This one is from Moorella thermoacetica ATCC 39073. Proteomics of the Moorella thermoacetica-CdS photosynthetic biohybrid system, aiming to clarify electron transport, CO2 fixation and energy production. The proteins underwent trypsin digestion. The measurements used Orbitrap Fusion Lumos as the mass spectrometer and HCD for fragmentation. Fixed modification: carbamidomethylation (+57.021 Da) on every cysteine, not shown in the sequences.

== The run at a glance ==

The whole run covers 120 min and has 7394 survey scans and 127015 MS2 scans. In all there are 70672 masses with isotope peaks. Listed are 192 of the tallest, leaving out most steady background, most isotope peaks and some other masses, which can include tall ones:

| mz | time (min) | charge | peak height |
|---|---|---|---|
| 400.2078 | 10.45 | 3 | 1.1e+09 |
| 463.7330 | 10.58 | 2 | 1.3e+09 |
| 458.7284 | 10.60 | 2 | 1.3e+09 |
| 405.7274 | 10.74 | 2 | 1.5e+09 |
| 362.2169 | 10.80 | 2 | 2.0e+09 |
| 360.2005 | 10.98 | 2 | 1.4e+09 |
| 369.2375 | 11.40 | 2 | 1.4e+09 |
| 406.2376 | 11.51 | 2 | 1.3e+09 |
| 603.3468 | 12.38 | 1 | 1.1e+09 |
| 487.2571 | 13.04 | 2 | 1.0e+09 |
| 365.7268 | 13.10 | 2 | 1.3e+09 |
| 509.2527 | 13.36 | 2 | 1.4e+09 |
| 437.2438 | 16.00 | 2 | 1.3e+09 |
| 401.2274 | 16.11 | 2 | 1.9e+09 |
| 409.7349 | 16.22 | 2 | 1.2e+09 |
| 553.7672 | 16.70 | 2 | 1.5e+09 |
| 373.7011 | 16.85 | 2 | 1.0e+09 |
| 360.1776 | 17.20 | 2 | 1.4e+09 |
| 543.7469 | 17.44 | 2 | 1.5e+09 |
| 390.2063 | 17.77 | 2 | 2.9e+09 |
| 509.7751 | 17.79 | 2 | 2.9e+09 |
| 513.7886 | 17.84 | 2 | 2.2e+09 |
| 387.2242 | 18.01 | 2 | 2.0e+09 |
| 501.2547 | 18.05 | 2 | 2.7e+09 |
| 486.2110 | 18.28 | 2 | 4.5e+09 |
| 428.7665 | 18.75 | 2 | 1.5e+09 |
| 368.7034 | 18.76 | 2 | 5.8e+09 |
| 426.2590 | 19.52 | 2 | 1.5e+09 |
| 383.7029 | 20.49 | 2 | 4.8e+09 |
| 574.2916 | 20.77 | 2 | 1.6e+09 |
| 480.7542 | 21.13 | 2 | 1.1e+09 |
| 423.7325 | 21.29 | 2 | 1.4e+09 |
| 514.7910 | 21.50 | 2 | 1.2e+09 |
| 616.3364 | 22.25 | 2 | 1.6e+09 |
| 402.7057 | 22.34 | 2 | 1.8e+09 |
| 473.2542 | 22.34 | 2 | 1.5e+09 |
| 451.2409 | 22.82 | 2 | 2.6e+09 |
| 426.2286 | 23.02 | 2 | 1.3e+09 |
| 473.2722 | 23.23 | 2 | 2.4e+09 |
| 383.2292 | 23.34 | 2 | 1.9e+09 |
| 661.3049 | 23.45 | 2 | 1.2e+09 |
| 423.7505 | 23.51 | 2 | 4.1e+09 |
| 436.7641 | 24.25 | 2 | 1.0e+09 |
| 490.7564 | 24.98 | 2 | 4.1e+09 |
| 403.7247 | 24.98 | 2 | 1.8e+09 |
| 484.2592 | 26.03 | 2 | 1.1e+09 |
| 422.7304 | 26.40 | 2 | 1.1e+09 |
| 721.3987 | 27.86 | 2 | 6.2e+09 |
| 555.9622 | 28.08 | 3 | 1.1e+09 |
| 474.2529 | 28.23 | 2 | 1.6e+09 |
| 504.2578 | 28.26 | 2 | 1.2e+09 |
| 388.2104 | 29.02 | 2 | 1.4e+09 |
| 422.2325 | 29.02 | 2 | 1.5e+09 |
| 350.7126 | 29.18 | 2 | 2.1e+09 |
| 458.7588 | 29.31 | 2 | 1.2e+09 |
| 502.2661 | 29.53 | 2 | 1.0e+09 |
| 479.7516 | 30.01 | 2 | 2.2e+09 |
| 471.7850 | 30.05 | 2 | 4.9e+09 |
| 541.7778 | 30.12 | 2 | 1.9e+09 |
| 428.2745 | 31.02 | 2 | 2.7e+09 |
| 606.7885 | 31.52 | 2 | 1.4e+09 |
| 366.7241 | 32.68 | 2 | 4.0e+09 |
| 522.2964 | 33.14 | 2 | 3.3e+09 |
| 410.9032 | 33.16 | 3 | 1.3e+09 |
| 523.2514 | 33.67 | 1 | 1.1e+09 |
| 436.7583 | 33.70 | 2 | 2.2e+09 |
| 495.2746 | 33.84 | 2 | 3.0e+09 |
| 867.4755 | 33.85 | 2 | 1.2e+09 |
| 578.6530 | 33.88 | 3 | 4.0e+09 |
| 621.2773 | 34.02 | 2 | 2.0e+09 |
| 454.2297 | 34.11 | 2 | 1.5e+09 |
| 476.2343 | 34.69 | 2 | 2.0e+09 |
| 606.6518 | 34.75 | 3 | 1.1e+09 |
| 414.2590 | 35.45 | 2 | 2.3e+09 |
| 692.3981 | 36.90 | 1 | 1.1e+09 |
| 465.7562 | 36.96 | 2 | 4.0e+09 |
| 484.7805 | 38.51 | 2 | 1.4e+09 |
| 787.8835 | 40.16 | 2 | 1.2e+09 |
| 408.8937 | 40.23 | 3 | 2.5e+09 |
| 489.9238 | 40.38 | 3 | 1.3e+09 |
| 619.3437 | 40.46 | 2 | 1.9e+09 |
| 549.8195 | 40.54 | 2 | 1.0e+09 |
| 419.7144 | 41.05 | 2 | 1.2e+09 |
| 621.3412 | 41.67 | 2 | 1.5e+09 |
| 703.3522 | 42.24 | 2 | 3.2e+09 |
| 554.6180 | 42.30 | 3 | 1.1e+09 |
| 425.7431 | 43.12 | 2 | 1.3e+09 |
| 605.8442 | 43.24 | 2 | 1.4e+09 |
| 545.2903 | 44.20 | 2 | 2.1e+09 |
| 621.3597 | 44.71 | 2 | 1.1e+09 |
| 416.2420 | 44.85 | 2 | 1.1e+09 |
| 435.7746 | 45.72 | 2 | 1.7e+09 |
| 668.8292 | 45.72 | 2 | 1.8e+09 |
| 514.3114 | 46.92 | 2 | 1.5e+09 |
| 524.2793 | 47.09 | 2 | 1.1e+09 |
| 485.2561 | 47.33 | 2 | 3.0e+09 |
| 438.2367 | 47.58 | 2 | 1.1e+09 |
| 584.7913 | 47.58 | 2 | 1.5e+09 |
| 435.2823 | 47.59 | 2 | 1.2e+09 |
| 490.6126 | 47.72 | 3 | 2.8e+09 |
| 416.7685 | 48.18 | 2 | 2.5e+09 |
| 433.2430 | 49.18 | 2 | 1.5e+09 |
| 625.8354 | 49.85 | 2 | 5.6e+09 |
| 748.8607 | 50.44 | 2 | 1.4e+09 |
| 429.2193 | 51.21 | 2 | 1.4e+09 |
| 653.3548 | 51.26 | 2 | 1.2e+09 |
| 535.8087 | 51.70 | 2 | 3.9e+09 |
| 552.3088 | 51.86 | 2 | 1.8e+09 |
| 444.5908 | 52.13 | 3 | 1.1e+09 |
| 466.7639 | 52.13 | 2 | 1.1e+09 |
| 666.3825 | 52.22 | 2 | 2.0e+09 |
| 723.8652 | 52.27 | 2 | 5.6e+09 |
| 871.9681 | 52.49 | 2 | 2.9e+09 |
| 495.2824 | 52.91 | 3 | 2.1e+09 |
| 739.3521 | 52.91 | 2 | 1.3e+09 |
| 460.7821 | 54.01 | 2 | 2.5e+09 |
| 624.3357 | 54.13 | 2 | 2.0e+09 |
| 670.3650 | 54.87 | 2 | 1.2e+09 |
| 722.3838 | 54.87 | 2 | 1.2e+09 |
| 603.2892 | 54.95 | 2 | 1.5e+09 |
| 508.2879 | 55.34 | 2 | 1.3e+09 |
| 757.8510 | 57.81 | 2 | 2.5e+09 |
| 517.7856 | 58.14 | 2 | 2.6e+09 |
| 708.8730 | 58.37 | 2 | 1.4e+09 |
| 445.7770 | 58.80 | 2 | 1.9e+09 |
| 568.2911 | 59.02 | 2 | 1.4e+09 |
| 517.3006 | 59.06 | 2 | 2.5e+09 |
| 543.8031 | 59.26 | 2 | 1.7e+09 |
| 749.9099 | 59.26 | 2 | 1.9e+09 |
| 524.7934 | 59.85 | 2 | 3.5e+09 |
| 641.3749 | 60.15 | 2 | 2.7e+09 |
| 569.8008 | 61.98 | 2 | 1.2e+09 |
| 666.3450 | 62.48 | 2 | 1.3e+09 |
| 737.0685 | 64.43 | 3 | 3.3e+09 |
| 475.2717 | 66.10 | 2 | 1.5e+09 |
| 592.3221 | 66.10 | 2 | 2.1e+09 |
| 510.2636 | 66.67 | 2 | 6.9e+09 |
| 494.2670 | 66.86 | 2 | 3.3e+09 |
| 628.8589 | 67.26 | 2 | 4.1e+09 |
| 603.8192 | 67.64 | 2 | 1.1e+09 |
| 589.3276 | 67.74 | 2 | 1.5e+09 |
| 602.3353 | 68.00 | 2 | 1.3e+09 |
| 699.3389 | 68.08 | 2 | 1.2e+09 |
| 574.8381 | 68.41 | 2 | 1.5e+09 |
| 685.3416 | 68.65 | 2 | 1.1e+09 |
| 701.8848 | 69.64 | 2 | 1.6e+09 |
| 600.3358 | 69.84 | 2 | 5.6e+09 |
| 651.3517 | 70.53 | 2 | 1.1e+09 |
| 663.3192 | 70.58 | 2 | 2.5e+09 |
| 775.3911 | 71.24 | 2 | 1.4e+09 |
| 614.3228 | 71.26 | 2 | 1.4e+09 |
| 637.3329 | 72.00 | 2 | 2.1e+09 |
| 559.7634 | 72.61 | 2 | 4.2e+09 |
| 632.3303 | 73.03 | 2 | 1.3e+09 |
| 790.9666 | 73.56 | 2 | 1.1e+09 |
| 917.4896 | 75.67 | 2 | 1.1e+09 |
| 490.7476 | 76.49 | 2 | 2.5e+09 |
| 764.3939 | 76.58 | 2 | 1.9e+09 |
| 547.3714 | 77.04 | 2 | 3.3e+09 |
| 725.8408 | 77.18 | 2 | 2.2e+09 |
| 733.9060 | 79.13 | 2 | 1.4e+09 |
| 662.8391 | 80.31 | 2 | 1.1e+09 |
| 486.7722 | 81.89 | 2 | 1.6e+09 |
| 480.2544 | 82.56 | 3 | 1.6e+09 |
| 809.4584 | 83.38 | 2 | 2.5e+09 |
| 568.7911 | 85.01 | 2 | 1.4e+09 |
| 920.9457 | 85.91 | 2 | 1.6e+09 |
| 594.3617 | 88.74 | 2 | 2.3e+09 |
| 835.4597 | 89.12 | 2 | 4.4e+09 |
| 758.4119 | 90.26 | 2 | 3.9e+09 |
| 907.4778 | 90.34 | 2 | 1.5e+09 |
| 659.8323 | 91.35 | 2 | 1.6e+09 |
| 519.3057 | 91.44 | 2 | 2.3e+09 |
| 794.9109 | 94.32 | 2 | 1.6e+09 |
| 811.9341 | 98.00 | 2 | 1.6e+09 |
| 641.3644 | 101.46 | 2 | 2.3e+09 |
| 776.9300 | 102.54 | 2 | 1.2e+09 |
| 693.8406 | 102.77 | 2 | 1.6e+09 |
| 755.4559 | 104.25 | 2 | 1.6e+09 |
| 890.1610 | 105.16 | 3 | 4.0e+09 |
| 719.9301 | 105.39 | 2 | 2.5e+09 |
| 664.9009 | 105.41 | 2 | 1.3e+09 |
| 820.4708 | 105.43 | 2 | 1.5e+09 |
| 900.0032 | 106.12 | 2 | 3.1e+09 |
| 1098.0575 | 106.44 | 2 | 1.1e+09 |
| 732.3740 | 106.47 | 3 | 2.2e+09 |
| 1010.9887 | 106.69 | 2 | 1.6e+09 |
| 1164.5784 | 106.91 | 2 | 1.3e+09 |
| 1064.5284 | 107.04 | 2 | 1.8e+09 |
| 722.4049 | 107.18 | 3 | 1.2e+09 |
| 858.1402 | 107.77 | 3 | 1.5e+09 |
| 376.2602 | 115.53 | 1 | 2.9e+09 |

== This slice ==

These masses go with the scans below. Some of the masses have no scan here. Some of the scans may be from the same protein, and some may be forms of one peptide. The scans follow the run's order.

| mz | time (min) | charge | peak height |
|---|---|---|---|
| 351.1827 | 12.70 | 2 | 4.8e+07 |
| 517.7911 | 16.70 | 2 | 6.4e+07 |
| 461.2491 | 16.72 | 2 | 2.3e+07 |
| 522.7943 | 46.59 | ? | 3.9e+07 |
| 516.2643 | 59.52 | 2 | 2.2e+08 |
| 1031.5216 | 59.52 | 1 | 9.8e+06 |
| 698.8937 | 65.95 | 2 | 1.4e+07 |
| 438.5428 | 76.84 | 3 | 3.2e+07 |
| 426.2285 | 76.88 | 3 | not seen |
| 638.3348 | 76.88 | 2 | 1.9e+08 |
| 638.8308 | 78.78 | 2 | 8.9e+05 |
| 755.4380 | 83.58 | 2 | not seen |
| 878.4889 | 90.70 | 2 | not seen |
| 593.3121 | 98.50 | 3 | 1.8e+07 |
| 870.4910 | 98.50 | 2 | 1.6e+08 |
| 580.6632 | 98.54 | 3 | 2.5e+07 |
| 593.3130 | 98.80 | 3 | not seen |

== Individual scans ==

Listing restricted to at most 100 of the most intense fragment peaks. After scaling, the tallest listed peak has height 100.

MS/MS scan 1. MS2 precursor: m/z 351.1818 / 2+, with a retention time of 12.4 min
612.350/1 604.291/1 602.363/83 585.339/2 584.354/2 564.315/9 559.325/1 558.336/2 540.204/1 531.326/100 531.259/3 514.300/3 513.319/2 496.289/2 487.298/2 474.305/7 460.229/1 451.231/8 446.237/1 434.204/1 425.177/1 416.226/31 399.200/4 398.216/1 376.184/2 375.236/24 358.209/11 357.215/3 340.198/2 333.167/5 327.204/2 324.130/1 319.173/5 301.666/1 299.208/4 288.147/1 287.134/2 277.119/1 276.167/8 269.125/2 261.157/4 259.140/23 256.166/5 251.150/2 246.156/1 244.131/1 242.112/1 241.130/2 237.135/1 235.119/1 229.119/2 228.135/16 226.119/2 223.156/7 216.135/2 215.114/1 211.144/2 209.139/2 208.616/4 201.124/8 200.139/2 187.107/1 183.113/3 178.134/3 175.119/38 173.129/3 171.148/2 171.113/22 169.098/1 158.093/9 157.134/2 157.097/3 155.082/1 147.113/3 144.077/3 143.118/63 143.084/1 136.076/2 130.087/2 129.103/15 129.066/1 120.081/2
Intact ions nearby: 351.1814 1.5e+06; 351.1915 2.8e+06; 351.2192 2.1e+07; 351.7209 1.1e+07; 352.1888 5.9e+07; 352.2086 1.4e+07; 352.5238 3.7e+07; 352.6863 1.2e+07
Peak identities:
143.12: a2+
158.09: y1-NH3+
171.11: b2+
175.12: y1+
208.62: y4++
242.11: internal PGS
319.17: y3+
398.22: y4-H2O+
399.20: y4-NH3+
416.23: y4+
Ranked matches:
1. GLDPGSR, low
From: M18 family aminopeptidase (Moth_0123, Q2RM77), if the peptide is right
Apparently also in the isolation window: VAGVVTR (2+, m/z 351.22): b3+ 228.14, y2+ 276.17, b4+ 327.20, y3+ 375.24, y4+ 474.31, y5+ 531.33, y6+ 602.36

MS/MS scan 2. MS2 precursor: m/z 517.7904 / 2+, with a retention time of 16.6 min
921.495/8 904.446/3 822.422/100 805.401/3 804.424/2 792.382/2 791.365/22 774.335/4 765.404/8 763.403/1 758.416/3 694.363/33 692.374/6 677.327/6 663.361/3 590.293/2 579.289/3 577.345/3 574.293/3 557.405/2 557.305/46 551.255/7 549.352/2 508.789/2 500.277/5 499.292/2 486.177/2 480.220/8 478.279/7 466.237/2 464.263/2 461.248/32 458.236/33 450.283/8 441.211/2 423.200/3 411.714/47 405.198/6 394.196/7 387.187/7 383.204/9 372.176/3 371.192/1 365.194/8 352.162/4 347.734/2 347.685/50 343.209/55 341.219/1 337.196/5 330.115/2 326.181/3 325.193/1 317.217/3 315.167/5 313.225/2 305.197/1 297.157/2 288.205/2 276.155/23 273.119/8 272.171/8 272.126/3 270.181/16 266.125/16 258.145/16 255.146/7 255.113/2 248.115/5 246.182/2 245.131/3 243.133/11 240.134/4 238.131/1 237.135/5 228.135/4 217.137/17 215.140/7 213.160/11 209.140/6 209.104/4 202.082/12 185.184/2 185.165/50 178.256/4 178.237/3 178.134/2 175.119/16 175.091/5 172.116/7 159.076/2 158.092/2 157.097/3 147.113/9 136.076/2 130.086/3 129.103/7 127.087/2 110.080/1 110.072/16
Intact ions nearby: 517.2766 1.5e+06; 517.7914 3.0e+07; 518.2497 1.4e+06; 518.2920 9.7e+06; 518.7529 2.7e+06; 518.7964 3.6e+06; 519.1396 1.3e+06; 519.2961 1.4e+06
Peak identities:
110.07: immonium H
129.10: internal VG-CO
157.10: internal VG
158.09: y1-NH3+
175.12: y1+
185.17: a2+
209.10: internal AH
209.14: internal HV-CO
213.16: b2+
228.14: internal VGA
237.14: internal HV
255.15: y2-NH3+
266.13: internal GAH
270.18: b3+
272.17: y2+
313.23: a4+
326.18: y3-NH3+
341.22: b4+
343.21: y3+
347.69: y6++
352.16: internal HVD
365.19: internal VGAH
383.20: y7++
411.71: y8++
423.20: internal AHVD
441.21: y4-NH3+
450.28: a5+
458.24: y4+
461.25: y9++
478.28: b5+
508.79: precursor-H2O++
549.35: a6+
557.31: y5+
577.35: b6+
692.37: b7+
694.36: y6+
763.40: b8+
765.40: y7+
805.40: y8-NH3+
822.42: y8+
921.50: y9+
Ranked matches:
1. LVGAHVDAPR, very high
From: M18 family aminopeptidase (Moth_0123, Q2RM77)

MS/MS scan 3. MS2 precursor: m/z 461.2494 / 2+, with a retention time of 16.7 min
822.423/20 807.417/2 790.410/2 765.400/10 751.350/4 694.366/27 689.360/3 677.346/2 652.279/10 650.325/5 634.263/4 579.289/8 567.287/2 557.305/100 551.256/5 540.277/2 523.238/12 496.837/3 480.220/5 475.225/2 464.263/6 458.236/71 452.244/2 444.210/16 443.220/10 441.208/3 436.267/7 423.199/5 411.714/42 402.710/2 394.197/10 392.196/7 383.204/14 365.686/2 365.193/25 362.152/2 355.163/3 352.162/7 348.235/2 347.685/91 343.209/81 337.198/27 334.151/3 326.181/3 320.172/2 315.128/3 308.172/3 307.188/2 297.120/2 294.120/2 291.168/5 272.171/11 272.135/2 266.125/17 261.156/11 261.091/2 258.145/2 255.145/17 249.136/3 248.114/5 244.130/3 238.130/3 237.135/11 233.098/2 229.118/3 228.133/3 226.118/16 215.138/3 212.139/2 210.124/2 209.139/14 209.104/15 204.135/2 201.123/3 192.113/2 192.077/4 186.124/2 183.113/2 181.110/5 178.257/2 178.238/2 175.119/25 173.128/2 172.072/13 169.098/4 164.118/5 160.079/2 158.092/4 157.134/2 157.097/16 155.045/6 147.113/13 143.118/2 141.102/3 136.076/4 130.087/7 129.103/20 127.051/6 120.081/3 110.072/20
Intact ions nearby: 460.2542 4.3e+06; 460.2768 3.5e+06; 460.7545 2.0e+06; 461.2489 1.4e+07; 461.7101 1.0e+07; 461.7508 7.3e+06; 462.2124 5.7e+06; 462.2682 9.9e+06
Against scan 2, this peptide measures about 113.08 Da lighter. The two peak together, so the shorter may have broken off the longer in the ion source. The peaks in common include scan 2's y4+, y5+, y6+, y6++, y7+, y7++, y8+ and y8++. Moved by the same mass: scan 2's b3+ to 157.10 (b2+ here), b4+ to 228.13 (b3+ here), b5+ to 365.19 (b4+ here), b6+ to 464.26 (b5+ here), b7+ to 579.29 (b6+ here).
Peak identities:
110.07: immonium H
129.10: a2+
141.10: internal AP-CO
157.10: b2+
158.09: y1-NH3+
169.10: internal AP
175.12: y1+
181.11: internal AH-CO
209.10: internal AH
209.14: internal HV-CO
210.12: b3-H2O+
228.13: b3+
237.14: internal HV
255.15: y2-NH3+
266.13: internal GAH
272.17: y2+
308.17: internal AHV
326.18: y3-NH3+
337.20: a4+
343.21: y3+
347.69: y6++
352.16: internal HVD
365.19: b4+
383.20: y7++
402.71: y8-H2O++
411.71: y8++
423.20: internal AHVD
436.27: a5+
441.21: y4-NH3+
452.24: precursor-H2O++
458.24: y4+
464.26: b5+
540.28: y5-NH3+
557.31: y5+
579.29: b6+
650.33: b7+
694.37: y6+
765.40: y7+
822.42: y8+
Ranked matches:
1. VGAHVDAPR, very high
From: M18 family aminopeptidase (Moth_0123, Q2RM77)

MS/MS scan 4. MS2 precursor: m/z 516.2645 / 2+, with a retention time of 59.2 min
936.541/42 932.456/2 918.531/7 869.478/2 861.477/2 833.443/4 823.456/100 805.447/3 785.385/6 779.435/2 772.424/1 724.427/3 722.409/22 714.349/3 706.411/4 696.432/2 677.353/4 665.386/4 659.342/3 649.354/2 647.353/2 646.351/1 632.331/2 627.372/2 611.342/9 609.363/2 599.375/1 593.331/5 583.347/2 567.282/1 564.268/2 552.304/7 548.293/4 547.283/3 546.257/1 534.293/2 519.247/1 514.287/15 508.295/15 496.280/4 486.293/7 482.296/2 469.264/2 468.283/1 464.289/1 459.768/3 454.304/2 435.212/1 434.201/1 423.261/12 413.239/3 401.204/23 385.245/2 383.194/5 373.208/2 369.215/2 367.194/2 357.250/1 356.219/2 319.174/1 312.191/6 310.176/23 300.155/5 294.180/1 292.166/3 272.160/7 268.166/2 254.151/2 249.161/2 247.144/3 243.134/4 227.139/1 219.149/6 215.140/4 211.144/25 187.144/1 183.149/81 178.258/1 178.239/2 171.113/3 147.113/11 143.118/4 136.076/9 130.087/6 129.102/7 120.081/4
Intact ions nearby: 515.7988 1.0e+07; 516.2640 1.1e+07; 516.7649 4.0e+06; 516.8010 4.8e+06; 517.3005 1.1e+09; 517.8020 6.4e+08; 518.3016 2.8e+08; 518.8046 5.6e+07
Peak identities:
120.08: immonium F
129.10: y1-H2O+
130.09: y1-NH3+
136.08: immonium Y
147.11: y1+
219.15: a2+
247.14: b2+
292.17: y2-H2O+
310.18: y2+
367.19: y3+
567.28: y5+
714.35: y6+
785.39: y7+
932.46: y8+
Ranked matches:
1. VFAFAEGYK, high
From: M18 family aminopeptidase (Moth_0123, Q2RM77)

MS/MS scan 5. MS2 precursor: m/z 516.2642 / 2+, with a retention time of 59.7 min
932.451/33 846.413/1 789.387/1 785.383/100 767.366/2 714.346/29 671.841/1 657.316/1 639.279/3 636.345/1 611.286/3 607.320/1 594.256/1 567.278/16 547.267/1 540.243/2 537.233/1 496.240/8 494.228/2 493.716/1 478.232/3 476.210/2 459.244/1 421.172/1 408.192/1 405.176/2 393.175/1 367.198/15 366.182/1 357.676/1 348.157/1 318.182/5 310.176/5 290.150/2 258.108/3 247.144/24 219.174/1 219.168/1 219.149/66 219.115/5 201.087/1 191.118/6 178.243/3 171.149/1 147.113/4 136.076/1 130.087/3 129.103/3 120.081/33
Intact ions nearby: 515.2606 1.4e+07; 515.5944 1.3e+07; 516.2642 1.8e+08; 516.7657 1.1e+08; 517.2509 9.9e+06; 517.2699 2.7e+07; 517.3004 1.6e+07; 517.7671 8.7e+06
Same precursor as scan 4. Shared peaks include that scan's b2+, y1+, y2+, y3+, y5+, y6+, y7+ and y8+.
Peak identities:
120.08: immonium F
129.10: y1-H2O+
130.09: y1-NH3+
136.08: immonium Y
147.11: y1+
191.12: internal FA-CO
201.09: internal AE
219.12: internal FA
219.15: a2+
247.14: b2+
258.11: internal AEG
290.15: internal AFA
310.18: y2+
318.18: b3+
348.16: internal FAE
357.68: y6++
366.18: internal FAF
367.20: y3+
405.18: internal FAEG
421.17: internal AEGY
478.23: y4-H2O+
496.24: y4+
567.28: y5+
714.35: y6+
767.37: y7-H2O+
785.38: y7+
932.45: y8+
Ranked matches:
1. VFAFAEGYK, very high
From: M18 family aminopeptidase (Moth_0123, Q2RM77)

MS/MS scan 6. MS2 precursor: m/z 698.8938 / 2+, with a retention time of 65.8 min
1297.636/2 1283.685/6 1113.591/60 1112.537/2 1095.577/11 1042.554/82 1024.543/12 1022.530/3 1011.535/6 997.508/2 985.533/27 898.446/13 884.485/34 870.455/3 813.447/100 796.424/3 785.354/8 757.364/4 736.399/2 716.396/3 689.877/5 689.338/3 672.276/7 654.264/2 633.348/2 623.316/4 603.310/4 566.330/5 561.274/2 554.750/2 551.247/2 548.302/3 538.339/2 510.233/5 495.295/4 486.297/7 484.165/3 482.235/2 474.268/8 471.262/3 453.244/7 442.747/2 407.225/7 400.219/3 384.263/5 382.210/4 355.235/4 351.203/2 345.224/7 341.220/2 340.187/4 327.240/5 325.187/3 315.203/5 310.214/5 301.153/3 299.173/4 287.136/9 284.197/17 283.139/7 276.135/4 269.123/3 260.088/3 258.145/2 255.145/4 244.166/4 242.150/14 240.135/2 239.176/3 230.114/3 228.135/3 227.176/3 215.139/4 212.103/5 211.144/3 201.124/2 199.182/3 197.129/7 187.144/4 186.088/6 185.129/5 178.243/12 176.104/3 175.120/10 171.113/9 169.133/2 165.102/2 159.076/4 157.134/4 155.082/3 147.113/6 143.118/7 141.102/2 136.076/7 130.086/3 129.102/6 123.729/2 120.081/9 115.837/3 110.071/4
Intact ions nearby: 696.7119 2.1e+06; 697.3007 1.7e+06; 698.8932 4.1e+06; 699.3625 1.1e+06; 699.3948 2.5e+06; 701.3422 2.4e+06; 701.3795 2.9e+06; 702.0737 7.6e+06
Peak identities:
143.12: a2+
157.13: internal IA-CO
159.08: internal GT
171.11: b2+
175.12: y1+
185.13: internal IA
211.14: internal PL
212.10: internal AGT-H2O
230.11: internal AGT
242.15: internal GIA
284.20: b3+
299.17: internal GIAG
301.15: internal AGTA
327.24: a4+
340.19: internal PLE
345.22: y3+
355.24: b4+
407.23: y7++
442.75: y8++
474.27: y4+
495.30: b6-H2O+
566.33: b7-H2O+
603.31: y5+
633.35: y13-H2O++
716.40: y6+
796.42: y7-NH3+
813.45: y7+
884.49: y8+
985.53: y9+
1024.54: y10-H2O+
1042.55: y10+
1095.58: y11-H2O+
1113.59: y11+
Ranked matches:
1. LGIAGTAPLEEGIR, very high
From: M18 family aminopeptidase (Moth_0123, Q2RM77)

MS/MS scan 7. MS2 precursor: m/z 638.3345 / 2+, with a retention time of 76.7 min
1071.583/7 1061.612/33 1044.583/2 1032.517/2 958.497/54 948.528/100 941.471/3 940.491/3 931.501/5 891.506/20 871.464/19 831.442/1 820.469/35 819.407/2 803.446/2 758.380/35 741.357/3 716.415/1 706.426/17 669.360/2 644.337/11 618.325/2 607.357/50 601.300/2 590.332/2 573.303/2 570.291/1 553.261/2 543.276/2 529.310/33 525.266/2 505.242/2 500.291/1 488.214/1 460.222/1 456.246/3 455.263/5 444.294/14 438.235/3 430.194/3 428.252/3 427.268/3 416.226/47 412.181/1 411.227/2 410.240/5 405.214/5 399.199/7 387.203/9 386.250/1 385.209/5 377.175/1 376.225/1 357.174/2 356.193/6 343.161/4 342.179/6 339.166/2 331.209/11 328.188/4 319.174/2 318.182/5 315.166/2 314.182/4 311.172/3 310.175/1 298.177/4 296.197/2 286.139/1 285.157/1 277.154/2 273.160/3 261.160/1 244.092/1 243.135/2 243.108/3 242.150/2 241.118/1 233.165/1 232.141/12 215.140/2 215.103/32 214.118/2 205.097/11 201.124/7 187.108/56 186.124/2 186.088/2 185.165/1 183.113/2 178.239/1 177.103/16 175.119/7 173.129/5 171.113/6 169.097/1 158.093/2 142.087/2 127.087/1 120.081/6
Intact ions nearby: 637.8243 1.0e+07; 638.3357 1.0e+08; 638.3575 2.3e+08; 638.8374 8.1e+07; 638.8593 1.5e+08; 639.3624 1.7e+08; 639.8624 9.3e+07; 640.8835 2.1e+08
Peak identities:
120.08: immonium F
158.09: y1-NH3+
175.12: y1+
177.10: a2+
205.10: b2+
232.14: y2+
298.18: internal IPS
315.17: internal SLN
318.18: b3+
319.17: y3+
343.16: internal LND
387.20: b4-H2O+
399.20: y4-NH3+
405.21: b4+
416.23: y4+
428.25: internal ISLN
430.19: internal SLND
500.29: b5-H2O+
529.31: y5+
644.34: y6+
741.36: y7-NH3+
758.38: y7+
871.46: y8+
941.47: y9-NH3+
958.50: y9+
1071.58: y10+
Ranked matches:
1. GFISLNDIPSGR, high
From: M18 family aminopeptidase (Moth_0123, Q2RM77)
Apparently also in the isolation window: DVLGANVYIVGR (2+, m/z 638.35): b2+ 215.10, b3+ 328.19, y3+ 331.21, b4+ 385.21, y4+ 444.29, b5+ 456.25, b6+ 570.29, y5+ 607.36, b7+ 669.36, y6+ 706.43, y7+ 820.47, y8+ 891.51, y9+ 948.53, y10+ 1061.61

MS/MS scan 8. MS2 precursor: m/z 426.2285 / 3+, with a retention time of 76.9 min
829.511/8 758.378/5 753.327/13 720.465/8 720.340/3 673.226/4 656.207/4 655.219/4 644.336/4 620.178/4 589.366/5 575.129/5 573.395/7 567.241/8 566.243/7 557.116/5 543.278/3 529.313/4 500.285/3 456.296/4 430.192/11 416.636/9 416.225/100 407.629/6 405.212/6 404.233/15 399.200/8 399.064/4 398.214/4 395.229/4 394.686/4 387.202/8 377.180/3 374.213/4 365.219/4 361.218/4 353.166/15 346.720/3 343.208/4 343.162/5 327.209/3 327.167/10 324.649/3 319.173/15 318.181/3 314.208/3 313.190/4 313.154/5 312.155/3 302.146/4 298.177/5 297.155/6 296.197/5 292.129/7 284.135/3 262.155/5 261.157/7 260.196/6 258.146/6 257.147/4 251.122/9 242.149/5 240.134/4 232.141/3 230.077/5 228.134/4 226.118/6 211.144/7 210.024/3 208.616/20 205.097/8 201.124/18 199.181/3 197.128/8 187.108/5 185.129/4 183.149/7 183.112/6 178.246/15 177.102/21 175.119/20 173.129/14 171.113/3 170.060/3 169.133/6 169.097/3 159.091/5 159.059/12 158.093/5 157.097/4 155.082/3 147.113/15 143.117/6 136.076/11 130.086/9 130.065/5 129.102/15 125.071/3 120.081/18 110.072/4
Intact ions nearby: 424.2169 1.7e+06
Peak identities:
120.08: immonium F
158.09: y1-NH3+
175.12: y1+
177.10: a2+
205.10: b2+
208.62: y4++
232.14: y2+
296.20: internal ISL-H2O
298.18: internal IPS
302.15: y3-NH3+
314.21: internal ISL
318.18: b3+
319.17: y3+
343.16: internal LND
387.20: b4-H2O+
398.21: y4-H2O+
399.20: y4-NH3+
405.21: b4+
416.23: y4+
430.19: internal SLND
500.29: b5-H2O+
529.31: y5+
644.34: y6+
758.38: y7+
Ranked matches:
1. GFISLNDIPSGR via the M+1 peak, very high
From: M18 family aminopeptidase (Moth_0123, Q2RM77)

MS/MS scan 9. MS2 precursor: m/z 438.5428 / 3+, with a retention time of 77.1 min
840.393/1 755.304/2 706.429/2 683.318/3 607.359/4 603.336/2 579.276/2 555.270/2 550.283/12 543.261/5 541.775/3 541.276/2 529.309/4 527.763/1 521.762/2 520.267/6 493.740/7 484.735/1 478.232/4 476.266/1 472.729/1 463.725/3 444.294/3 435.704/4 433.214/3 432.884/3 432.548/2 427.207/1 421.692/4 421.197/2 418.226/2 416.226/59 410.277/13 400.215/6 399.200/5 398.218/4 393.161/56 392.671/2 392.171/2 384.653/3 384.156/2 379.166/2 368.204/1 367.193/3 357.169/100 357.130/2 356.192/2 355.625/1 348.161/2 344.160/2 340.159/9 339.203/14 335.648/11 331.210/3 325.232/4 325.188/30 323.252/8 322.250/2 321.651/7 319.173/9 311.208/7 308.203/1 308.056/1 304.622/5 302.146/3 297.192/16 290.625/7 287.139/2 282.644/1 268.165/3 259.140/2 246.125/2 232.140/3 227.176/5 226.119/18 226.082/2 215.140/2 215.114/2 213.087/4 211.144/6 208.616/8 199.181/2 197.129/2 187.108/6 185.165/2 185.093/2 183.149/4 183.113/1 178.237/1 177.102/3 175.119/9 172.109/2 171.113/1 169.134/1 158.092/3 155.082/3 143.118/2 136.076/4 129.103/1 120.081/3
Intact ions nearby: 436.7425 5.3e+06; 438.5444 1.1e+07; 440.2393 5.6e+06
Compared with scan 7, this peptide measures about 37.95 Da heavier. Shared peaks include that scan's y1+, y2+, y3+, y4+ and y5+.
Peak identities:
120.08: immonium F
158.09: y1-NH3+
175.12: y1+
177.10: a2+
208.62: y4++
215.11: y2-NH3+
232.14: y2+
302.15: y3-NH3+
319.17: y3+
398.22: y4-H2O+
399.20: y4-NH3+
416.23: y4+
529.31: y5+
555.27: y10++
Ranked matches:
1. GFISLNDIPSGR with a calcium ion in place of two protons (+37.947 Da) (unlocalised), high
From: M18 family aminopeptidase (Moth_0123, Q2RM77)

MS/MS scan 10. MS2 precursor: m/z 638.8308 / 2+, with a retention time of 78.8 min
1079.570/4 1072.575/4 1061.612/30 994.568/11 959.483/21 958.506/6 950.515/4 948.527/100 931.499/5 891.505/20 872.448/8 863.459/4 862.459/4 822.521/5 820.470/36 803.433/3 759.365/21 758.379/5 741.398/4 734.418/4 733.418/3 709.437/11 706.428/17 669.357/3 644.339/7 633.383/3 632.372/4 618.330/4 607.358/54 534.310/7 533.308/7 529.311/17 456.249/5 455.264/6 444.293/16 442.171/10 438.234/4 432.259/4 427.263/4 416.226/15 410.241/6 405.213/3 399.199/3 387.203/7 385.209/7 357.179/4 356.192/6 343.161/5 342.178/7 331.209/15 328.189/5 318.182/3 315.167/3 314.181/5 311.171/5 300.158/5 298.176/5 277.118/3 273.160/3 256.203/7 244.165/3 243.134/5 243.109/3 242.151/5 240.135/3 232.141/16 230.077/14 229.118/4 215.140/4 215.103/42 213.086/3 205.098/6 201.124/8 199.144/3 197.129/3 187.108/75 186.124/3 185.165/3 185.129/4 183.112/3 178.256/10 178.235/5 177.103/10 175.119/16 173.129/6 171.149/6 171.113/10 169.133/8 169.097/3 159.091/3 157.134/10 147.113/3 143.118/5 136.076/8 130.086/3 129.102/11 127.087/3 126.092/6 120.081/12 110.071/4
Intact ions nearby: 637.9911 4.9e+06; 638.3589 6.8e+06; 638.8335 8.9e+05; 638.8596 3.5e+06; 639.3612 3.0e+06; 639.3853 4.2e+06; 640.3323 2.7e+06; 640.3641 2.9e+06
Relative to scan 7, the neutral mass is about 0.99 Da heavier. The peaks in common include scan 7's b2+, b3+, b4+, y1+, y2+, y4+, y5+ and y6+. Moved by the same mass: that scan's y7+ to 759.37, y8+ to 872.45, y9+ to 959.48, y10+ to 1072.58.
Peak identities:
120.08: immonium F
175.12: y1+
177.10: a2+
205.10: b2+
232.14: y2+
318.18: b3+
387.20: b4-H2O+
399.20: y4-NH3+
405.21: b4+
416.23: y4+
529.31: y5+
644.34: y6+
759.37: y7+
872.45: y8+
959.48: y9+
1072.58: y10+
Ranked matches:
1. GFISLN(deam)DIPSGR, very high
From: M18 family aminopeptidase (Moth_0123, Q2RM77)

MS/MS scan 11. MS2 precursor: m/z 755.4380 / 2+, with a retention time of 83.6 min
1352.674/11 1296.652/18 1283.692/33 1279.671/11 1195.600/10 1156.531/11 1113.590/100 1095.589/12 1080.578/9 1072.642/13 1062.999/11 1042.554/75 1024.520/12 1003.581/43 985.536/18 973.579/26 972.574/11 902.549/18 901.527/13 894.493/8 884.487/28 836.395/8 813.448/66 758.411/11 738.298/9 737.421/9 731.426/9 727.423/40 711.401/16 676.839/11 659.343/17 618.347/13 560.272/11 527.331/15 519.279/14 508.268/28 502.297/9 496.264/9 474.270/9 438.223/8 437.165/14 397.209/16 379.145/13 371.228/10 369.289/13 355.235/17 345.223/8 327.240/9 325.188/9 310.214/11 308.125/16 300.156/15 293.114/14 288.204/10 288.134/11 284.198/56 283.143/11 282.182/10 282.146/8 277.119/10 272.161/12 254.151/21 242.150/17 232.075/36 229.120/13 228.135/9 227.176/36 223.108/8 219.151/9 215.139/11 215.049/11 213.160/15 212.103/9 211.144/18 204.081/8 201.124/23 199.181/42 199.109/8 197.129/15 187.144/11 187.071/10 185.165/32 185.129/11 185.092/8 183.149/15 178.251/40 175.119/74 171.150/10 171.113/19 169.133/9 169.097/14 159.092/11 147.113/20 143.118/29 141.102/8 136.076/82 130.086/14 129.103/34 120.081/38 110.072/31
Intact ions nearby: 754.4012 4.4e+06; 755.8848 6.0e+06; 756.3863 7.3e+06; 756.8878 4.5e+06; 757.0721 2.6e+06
Against scan 6, this peptide measures about 113.09 Da heavier. The peaks in common include that scan's y1+, y3+, y4+, y7+, y8+, y9+, y10+ and y11+. Moved by the same mass: that scan's b2+ to 284.20 (b3+ here).
Peak identities:
175.12: y1+
199.18: a2+
227.18: b2+
242.15: internal GIA
282.15: internal EGI-H2O
282.18: internal APL
284.20: b3+
288.20: y2+
300.16: internal EGI
345.22: y3+
355.24: internal LGIA
474.27: y4+
813.45: y7+
884.49: y8+
985.54: y9+
1042.55: y10+
1095.59: y11-H2O+
1113.59: y11+
1283.69: y13+
Ranked matches:
1. LLGIAGTAPLEEGIR, very high
From: M18 family aminopeptidase (Moth_0123, Q2RM77)

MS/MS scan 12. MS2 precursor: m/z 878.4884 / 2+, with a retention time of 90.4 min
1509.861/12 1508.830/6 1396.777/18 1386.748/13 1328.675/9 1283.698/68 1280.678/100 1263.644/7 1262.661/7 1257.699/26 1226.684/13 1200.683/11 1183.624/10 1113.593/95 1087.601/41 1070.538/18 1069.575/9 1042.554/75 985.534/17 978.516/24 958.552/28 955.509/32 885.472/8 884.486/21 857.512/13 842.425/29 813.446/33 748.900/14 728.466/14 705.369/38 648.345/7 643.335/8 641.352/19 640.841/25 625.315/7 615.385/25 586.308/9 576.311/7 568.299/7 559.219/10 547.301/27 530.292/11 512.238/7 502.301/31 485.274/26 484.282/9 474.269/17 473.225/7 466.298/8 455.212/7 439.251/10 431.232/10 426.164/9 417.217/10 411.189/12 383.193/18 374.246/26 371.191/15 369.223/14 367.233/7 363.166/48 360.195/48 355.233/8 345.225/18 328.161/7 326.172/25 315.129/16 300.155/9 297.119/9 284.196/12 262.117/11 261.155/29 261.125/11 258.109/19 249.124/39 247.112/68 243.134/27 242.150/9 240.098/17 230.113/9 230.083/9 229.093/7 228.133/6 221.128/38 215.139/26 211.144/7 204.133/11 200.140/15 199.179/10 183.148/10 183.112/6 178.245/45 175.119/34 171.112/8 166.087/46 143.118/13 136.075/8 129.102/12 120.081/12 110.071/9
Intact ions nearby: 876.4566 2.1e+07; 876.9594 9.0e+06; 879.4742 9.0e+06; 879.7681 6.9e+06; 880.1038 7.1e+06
Compared with scan 11, the neutral mass is about 246.10 Da heavier. Recurring here: scan 11's y3+, y4+, y7+, y8+, y9+, y10+, y11+ and y13+.
Peak identities:
175.12: y1+
183.11: b2-CH4SO+
230.11: internal AGT
242.15: internal GIA
247.11: b2+
284.20: internal LLG
300.16: internal EGI
345.23: y3+
355.23: internal LGIA
360.20: b3+
431.23: internal M(ox)LLG
474.27: y4+
813.45: y7+
884.49: y8+
985.53: y9+
1042.55: y10+
1113.59: y11+
1226.68: y12+
1283.70: y13+
1396.78: y14+
1509.86: y15+
Ranked matches:
1. VM(ox)LLGIAGTAPLEEGIR, very high
From: M18 family aminopeptidase (Moth_0123, Q2RM77)
Apparently also in the isolation window: LEQEGIETELIQLGGK (2+, m/z 878.97): y2+ 204.13, b2+ 243.13, y3+ 261.16, b3+ 371.19, y5+ 502.30, y6+ 615.39, y7+ 728.47, y8+ 857.51, y9+ 958.55, y10+ 1087.60, y11+ 1200.68, y13+ 1386.75

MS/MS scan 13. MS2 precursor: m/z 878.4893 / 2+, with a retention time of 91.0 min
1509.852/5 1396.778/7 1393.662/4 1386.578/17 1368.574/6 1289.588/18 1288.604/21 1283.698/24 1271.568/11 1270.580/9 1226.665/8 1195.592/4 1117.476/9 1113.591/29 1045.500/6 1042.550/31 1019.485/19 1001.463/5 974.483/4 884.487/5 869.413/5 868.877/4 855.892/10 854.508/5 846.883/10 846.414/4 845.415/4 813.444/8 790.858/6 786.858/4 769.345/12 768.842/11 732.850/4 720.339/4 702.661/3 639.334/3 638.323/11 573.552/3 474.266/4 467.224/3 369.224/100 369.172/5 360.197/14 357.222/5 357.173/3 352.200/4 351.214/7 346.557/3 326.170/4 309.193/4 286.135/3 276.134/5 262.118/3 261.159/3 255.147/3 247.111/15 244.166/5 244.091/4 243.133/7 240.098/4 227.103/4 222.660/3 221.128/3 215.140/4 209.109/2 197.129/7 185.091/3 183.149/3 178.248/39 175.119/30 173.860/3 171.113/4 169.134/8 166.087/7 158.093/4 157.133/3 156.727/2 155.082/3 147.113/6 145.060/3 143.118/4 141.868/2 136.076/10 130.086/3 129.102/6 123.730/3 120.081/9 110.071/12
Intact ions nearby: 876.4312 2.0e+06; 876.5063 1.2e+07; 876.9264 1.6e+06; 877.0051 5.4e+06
The same precursor as scan 12. Shared peaks include that scan's y7+, y8+, y10+, y11+, y12+, y13+, y14+ and y15+.
Peak identities:
158.09: y1-NH3+
175.12: y1+
247.11: b2+
360.20: b3+
474.27: y4+
639.33: internal PLEEGI
813.44: y7+
884.49: y8+
1042.55: y10+
1113.59: y11+
1226.67: y12+
1283.70: y13+
1396.78: y14+
1509.85: y15+
Ranked matches:
1. VM(ox)LLGIAGTAPLEEGIR, very high
From: M18 family aminopeptidase (Moth_0123, Q2RM77)

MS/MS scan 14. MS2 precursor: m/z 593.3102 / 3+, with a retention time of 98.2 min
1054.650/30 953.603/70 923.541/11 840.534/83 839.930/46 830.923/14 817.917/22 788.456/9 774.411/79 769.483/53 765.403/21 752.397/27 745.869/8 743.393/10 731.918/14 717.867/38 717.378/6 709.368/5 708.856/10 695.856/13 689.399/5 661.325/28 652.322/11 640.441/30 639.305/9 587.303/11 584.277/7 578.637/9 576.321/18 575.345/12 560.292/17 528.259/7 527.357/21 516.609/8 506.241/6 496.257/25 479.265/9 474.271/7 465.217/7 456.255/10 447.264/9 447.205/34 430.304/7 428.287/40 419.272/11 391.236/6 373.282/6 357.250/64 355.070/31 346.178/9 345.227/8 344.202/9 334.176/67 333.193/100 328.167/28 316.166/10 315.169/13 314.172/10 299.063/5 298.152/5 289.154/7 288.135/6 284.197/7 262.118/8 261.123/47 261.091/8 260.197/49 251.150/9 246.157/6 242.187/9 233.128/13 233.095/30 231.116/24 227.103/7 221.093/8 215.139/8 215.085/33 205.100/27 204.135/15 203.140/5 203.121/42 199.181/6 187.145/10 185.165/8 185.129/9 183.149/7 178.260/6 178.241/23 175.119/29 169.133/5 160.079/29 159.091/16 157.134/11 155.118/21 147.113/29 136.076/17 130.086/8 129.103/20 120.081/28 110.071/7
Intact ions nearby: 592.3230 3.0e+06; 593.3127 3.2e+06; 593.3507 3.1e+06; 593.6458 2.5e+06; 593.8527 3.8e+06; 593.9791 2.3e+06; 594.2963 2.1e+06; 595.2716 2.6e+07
Peak identities:
175.12: y1+
203.12: a2+
231.12: b2+
344.20: b3+
345.23: y3+
456.26: y4-H2O+
474.27: y4+
516.61: y15+++
560.29: y16+++
587.30: precursor-H2O+++
652.32: y13-H2O++
661.33: y13++
708.86: y14-H2O++
717.87: y14++
765.40: y15-H2O++
774.41: y15++
830.92: y16-H2O++
839.93: y16++
Ranked matches:
1. VMLLGIAGTAPLEEGIR plus a calcium ion in place of two protons (+37.947 Da), site not determined, very low
From: M18 family aminopeptidase (Moth_0123, Q2RM77), if the peptide is right

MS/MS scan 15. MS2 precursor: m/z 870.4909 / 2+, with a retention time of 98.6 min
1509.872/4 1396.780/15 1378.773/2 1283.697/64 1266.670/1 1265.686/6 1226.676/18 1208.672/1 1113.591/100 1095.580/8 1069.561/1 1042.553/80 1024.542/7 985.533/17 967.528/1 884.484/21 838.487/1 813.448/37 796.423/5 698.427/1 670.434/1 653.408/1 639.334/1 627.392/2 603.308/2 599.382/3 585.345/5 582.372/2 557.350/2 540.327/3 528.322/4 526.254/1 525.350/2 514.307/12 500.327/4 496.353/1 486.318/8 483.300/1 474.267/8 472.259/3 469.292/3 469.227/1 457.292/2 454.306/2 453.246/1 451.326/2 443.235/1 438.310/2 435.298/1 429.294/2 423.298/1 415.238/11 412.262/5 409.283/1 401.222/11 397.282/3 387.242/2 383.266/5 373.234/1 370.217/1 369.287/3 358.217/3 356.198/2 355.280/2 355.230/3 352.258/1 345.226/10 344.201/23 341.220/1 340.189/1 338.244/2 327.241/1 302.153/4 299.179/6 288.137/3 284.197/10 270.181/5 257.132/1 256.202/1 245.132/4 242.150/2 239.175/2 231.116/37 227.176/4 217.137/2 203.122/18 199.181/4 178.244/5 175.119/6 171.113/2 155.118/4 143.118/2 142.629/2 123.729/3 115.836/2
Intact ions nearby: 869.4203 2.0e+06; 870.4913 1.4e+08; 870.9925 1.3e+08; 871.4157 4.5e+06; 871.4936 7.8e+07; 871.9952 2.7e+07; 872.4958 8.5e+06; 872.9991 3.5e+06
Against scan 12, this peptide measures about 15.99 Da lighter. The peaks in common include scan 12's y8+, y9+, y10+, y11+, y12+, y13+, y14+ and y15+. Shifted by that mass: that scan's b2+ to 231.12, b3+ to 344.20.
Peak identities:
143.12: internal LG-CO
171.11: internal LG
175.12: y1+
199.18: internal LL-CO
203.12: a2+
217.14: internal ML-CO
227.18: internal LL
231.12: b2+
242.15: internal GIA
245.13: internal ML
284.20: internal LLG
340.19: internal PLE
344.20: b3+
345.23: y3+
358.22: internal MLL
397.28: internal LLGI
415.24: internal MLLG
469.23: internal PLEE
474.27: y4+
514.31: b5+
526.25: internal PLEEG
603.31: y5+
627.39: b6+
639.33: internal PLEEGI
670.43: a7+
698.43: b7+
796.42: y7-NH3+
813.45: y7+
838.49: b9-H2O+
884.48: y8+
967.53: y9-H2O+
985.53: y9+
1024.54: y10-H2O+
1042.55: y10+
1095.58: y11-H2O+
1113.59: y11+
1208.67: y12-H2O+
1226.68: y12+
1265.69: y13-H2O+
1266.67: y13-NH3+
1283.70: y13+
1378.77: y14-H2O+
1396.78: y14+
1509.87: y15+
Ranked matches:
1. VMLLGIAGTAPLEEGIR, very high
From: M18 family aminopeptidase (Moth_0123, Q2RM77)

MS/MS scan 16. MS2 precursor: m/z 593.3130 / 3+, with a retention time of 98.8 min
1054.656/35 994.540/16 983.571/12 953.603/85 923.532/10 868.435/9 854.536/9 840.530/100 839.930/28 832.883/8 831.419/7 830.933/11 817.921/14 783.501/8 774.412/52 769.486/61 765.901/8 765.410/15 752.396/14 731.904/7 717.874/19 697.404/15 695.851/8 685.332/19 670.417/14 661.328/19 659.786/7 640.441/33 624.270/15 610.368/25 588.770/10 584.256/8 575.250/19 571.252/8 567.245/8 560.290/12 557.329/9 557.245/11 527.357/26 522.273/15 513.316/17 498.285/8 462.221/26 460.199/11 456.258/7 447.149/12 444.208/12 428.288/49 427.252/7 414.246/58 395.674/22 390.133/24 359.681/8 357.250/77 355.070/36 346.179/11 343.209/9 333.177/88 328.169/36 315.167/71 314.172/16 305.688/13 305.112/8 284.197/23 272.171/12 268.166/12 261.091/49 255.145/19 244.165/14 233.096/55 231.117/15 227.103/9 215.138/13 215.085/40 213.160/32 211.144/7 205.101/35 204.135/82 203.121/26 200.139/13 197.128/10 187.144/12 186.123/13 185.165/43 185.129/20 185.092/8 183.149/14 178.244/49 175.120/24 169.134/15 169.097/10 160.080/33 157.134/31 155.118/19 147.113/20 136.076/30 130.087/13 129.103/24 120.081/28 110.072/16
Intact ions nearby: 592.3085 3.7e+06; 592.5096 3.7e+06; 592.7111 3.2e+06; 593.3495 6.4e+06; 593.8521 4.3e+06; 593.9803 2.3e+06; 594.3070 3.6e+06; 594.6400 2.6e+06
Peak identities:
175.12: y1+
203.12: a2+
231.12: b2+
456.26: y4-H2O+
560.29: y16+++
661.33: y13++
717.87: y14++
765.41: y15-H2O++
765.90: y15-NH3++
774.41: y15++
830.93: y16-H2O++
831.42: y16-NH3++
839.93: y16++
Ranked matches:
1. VMLLGIAGTAPLEEGIR and a calcium ion in place of two protons (+37.947 Da), position not fixed by the fragments, very low
From: M18 family aminopeptidase (Moth_0123, Q2RM77), if the peptide is right

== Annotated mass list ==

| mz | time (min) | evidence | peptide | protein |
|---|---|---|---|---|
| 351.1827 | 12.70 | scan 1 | GLDPGSR (uncertain) | M18 family aminopeptidase (Q2RM77), if the peptide is right |
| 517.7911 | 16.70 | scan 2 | LVGAHVDAPR | M18 family aminopeptidase (Q2RM77) |
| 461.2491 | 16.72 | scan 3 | VGAHVDAPR | M18 family aminopeptidase (Q2RM77) |
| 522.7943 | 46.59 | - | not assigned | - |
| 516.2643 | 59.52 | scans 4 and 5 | VFAFAEGYK | M18 family aminopeptidase (Q2RM77) |
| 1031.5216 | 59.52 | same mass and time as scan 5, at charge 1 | VFAFAEGYK | M18 family aminopeptidase (Q2RM77) |
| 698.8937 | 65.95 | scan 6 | LGIAGTAPLEEGIR | M18 family aminopeptidase (Q2RM77) |
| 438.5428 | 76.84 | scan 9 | GFISLNDIPSGR + a calcium ion in place of two protons (+37.947 Da) (site open) | M18 family aminopeptidase (Q2RM77) |
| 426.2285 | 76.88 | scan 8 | GFISLNDIPSGR via the M+1 peak | M18 family aminopeptidase (Q2RM77) |
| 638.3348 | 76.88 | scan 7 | GFISLNDIPSGR | M18 family aminopeptidase (Q2RM77) |
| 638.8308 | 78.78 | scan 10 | GFISLN(deam)DIPSGR | M18 family aminopeptidase (Q2RM77) |
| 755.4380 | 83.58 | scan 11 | LLGIAGTAPLEEGIR | M18 family aminopeptidase (Q2RM77) |
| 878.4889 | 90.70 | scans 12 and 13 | VM(ox)LLGIAGTAPLEEGIR | M18 family aminopeptidase (Q2RM77) |
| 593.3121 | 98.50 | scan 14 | VMLLGIAGTAPLEEGIR plus a calcium ion in place of two protons (+37.947 Da), site not determined (only a guess) | M18 family aminopeptidase (Q2RM77), if the peptide is right |
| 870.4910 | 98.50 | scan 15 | VMLLGIAGTAPLEEGIR | M18 family aminopeptidase (Q2RM77) |
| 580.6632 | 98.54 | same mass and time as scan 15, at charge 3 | VMLLGIAGTAPLEEGIR | M18 family aminopeptidase (Q2RM77) |
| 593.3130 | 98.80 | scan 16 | VMLLGIAGTAPLEEGIR with a calcium ion in place of two protons (+37.947 Da) (unlocalised) (only a guess) | M18 family aminopeptidase (Q2RM77), if the peptide is right |

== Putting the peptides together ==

- Scans 2, 3, 4, 5, 6, 7, 8, 9, 10, 11, 12, 13 and 15: 7 peptides of M18 family aminopeptidase (Moth_0123, Q2RM77). These scans cover residues 35-43, 67-78 and 94-120 of its 476 residues. Scans 1, 14 and 16 may belong here too.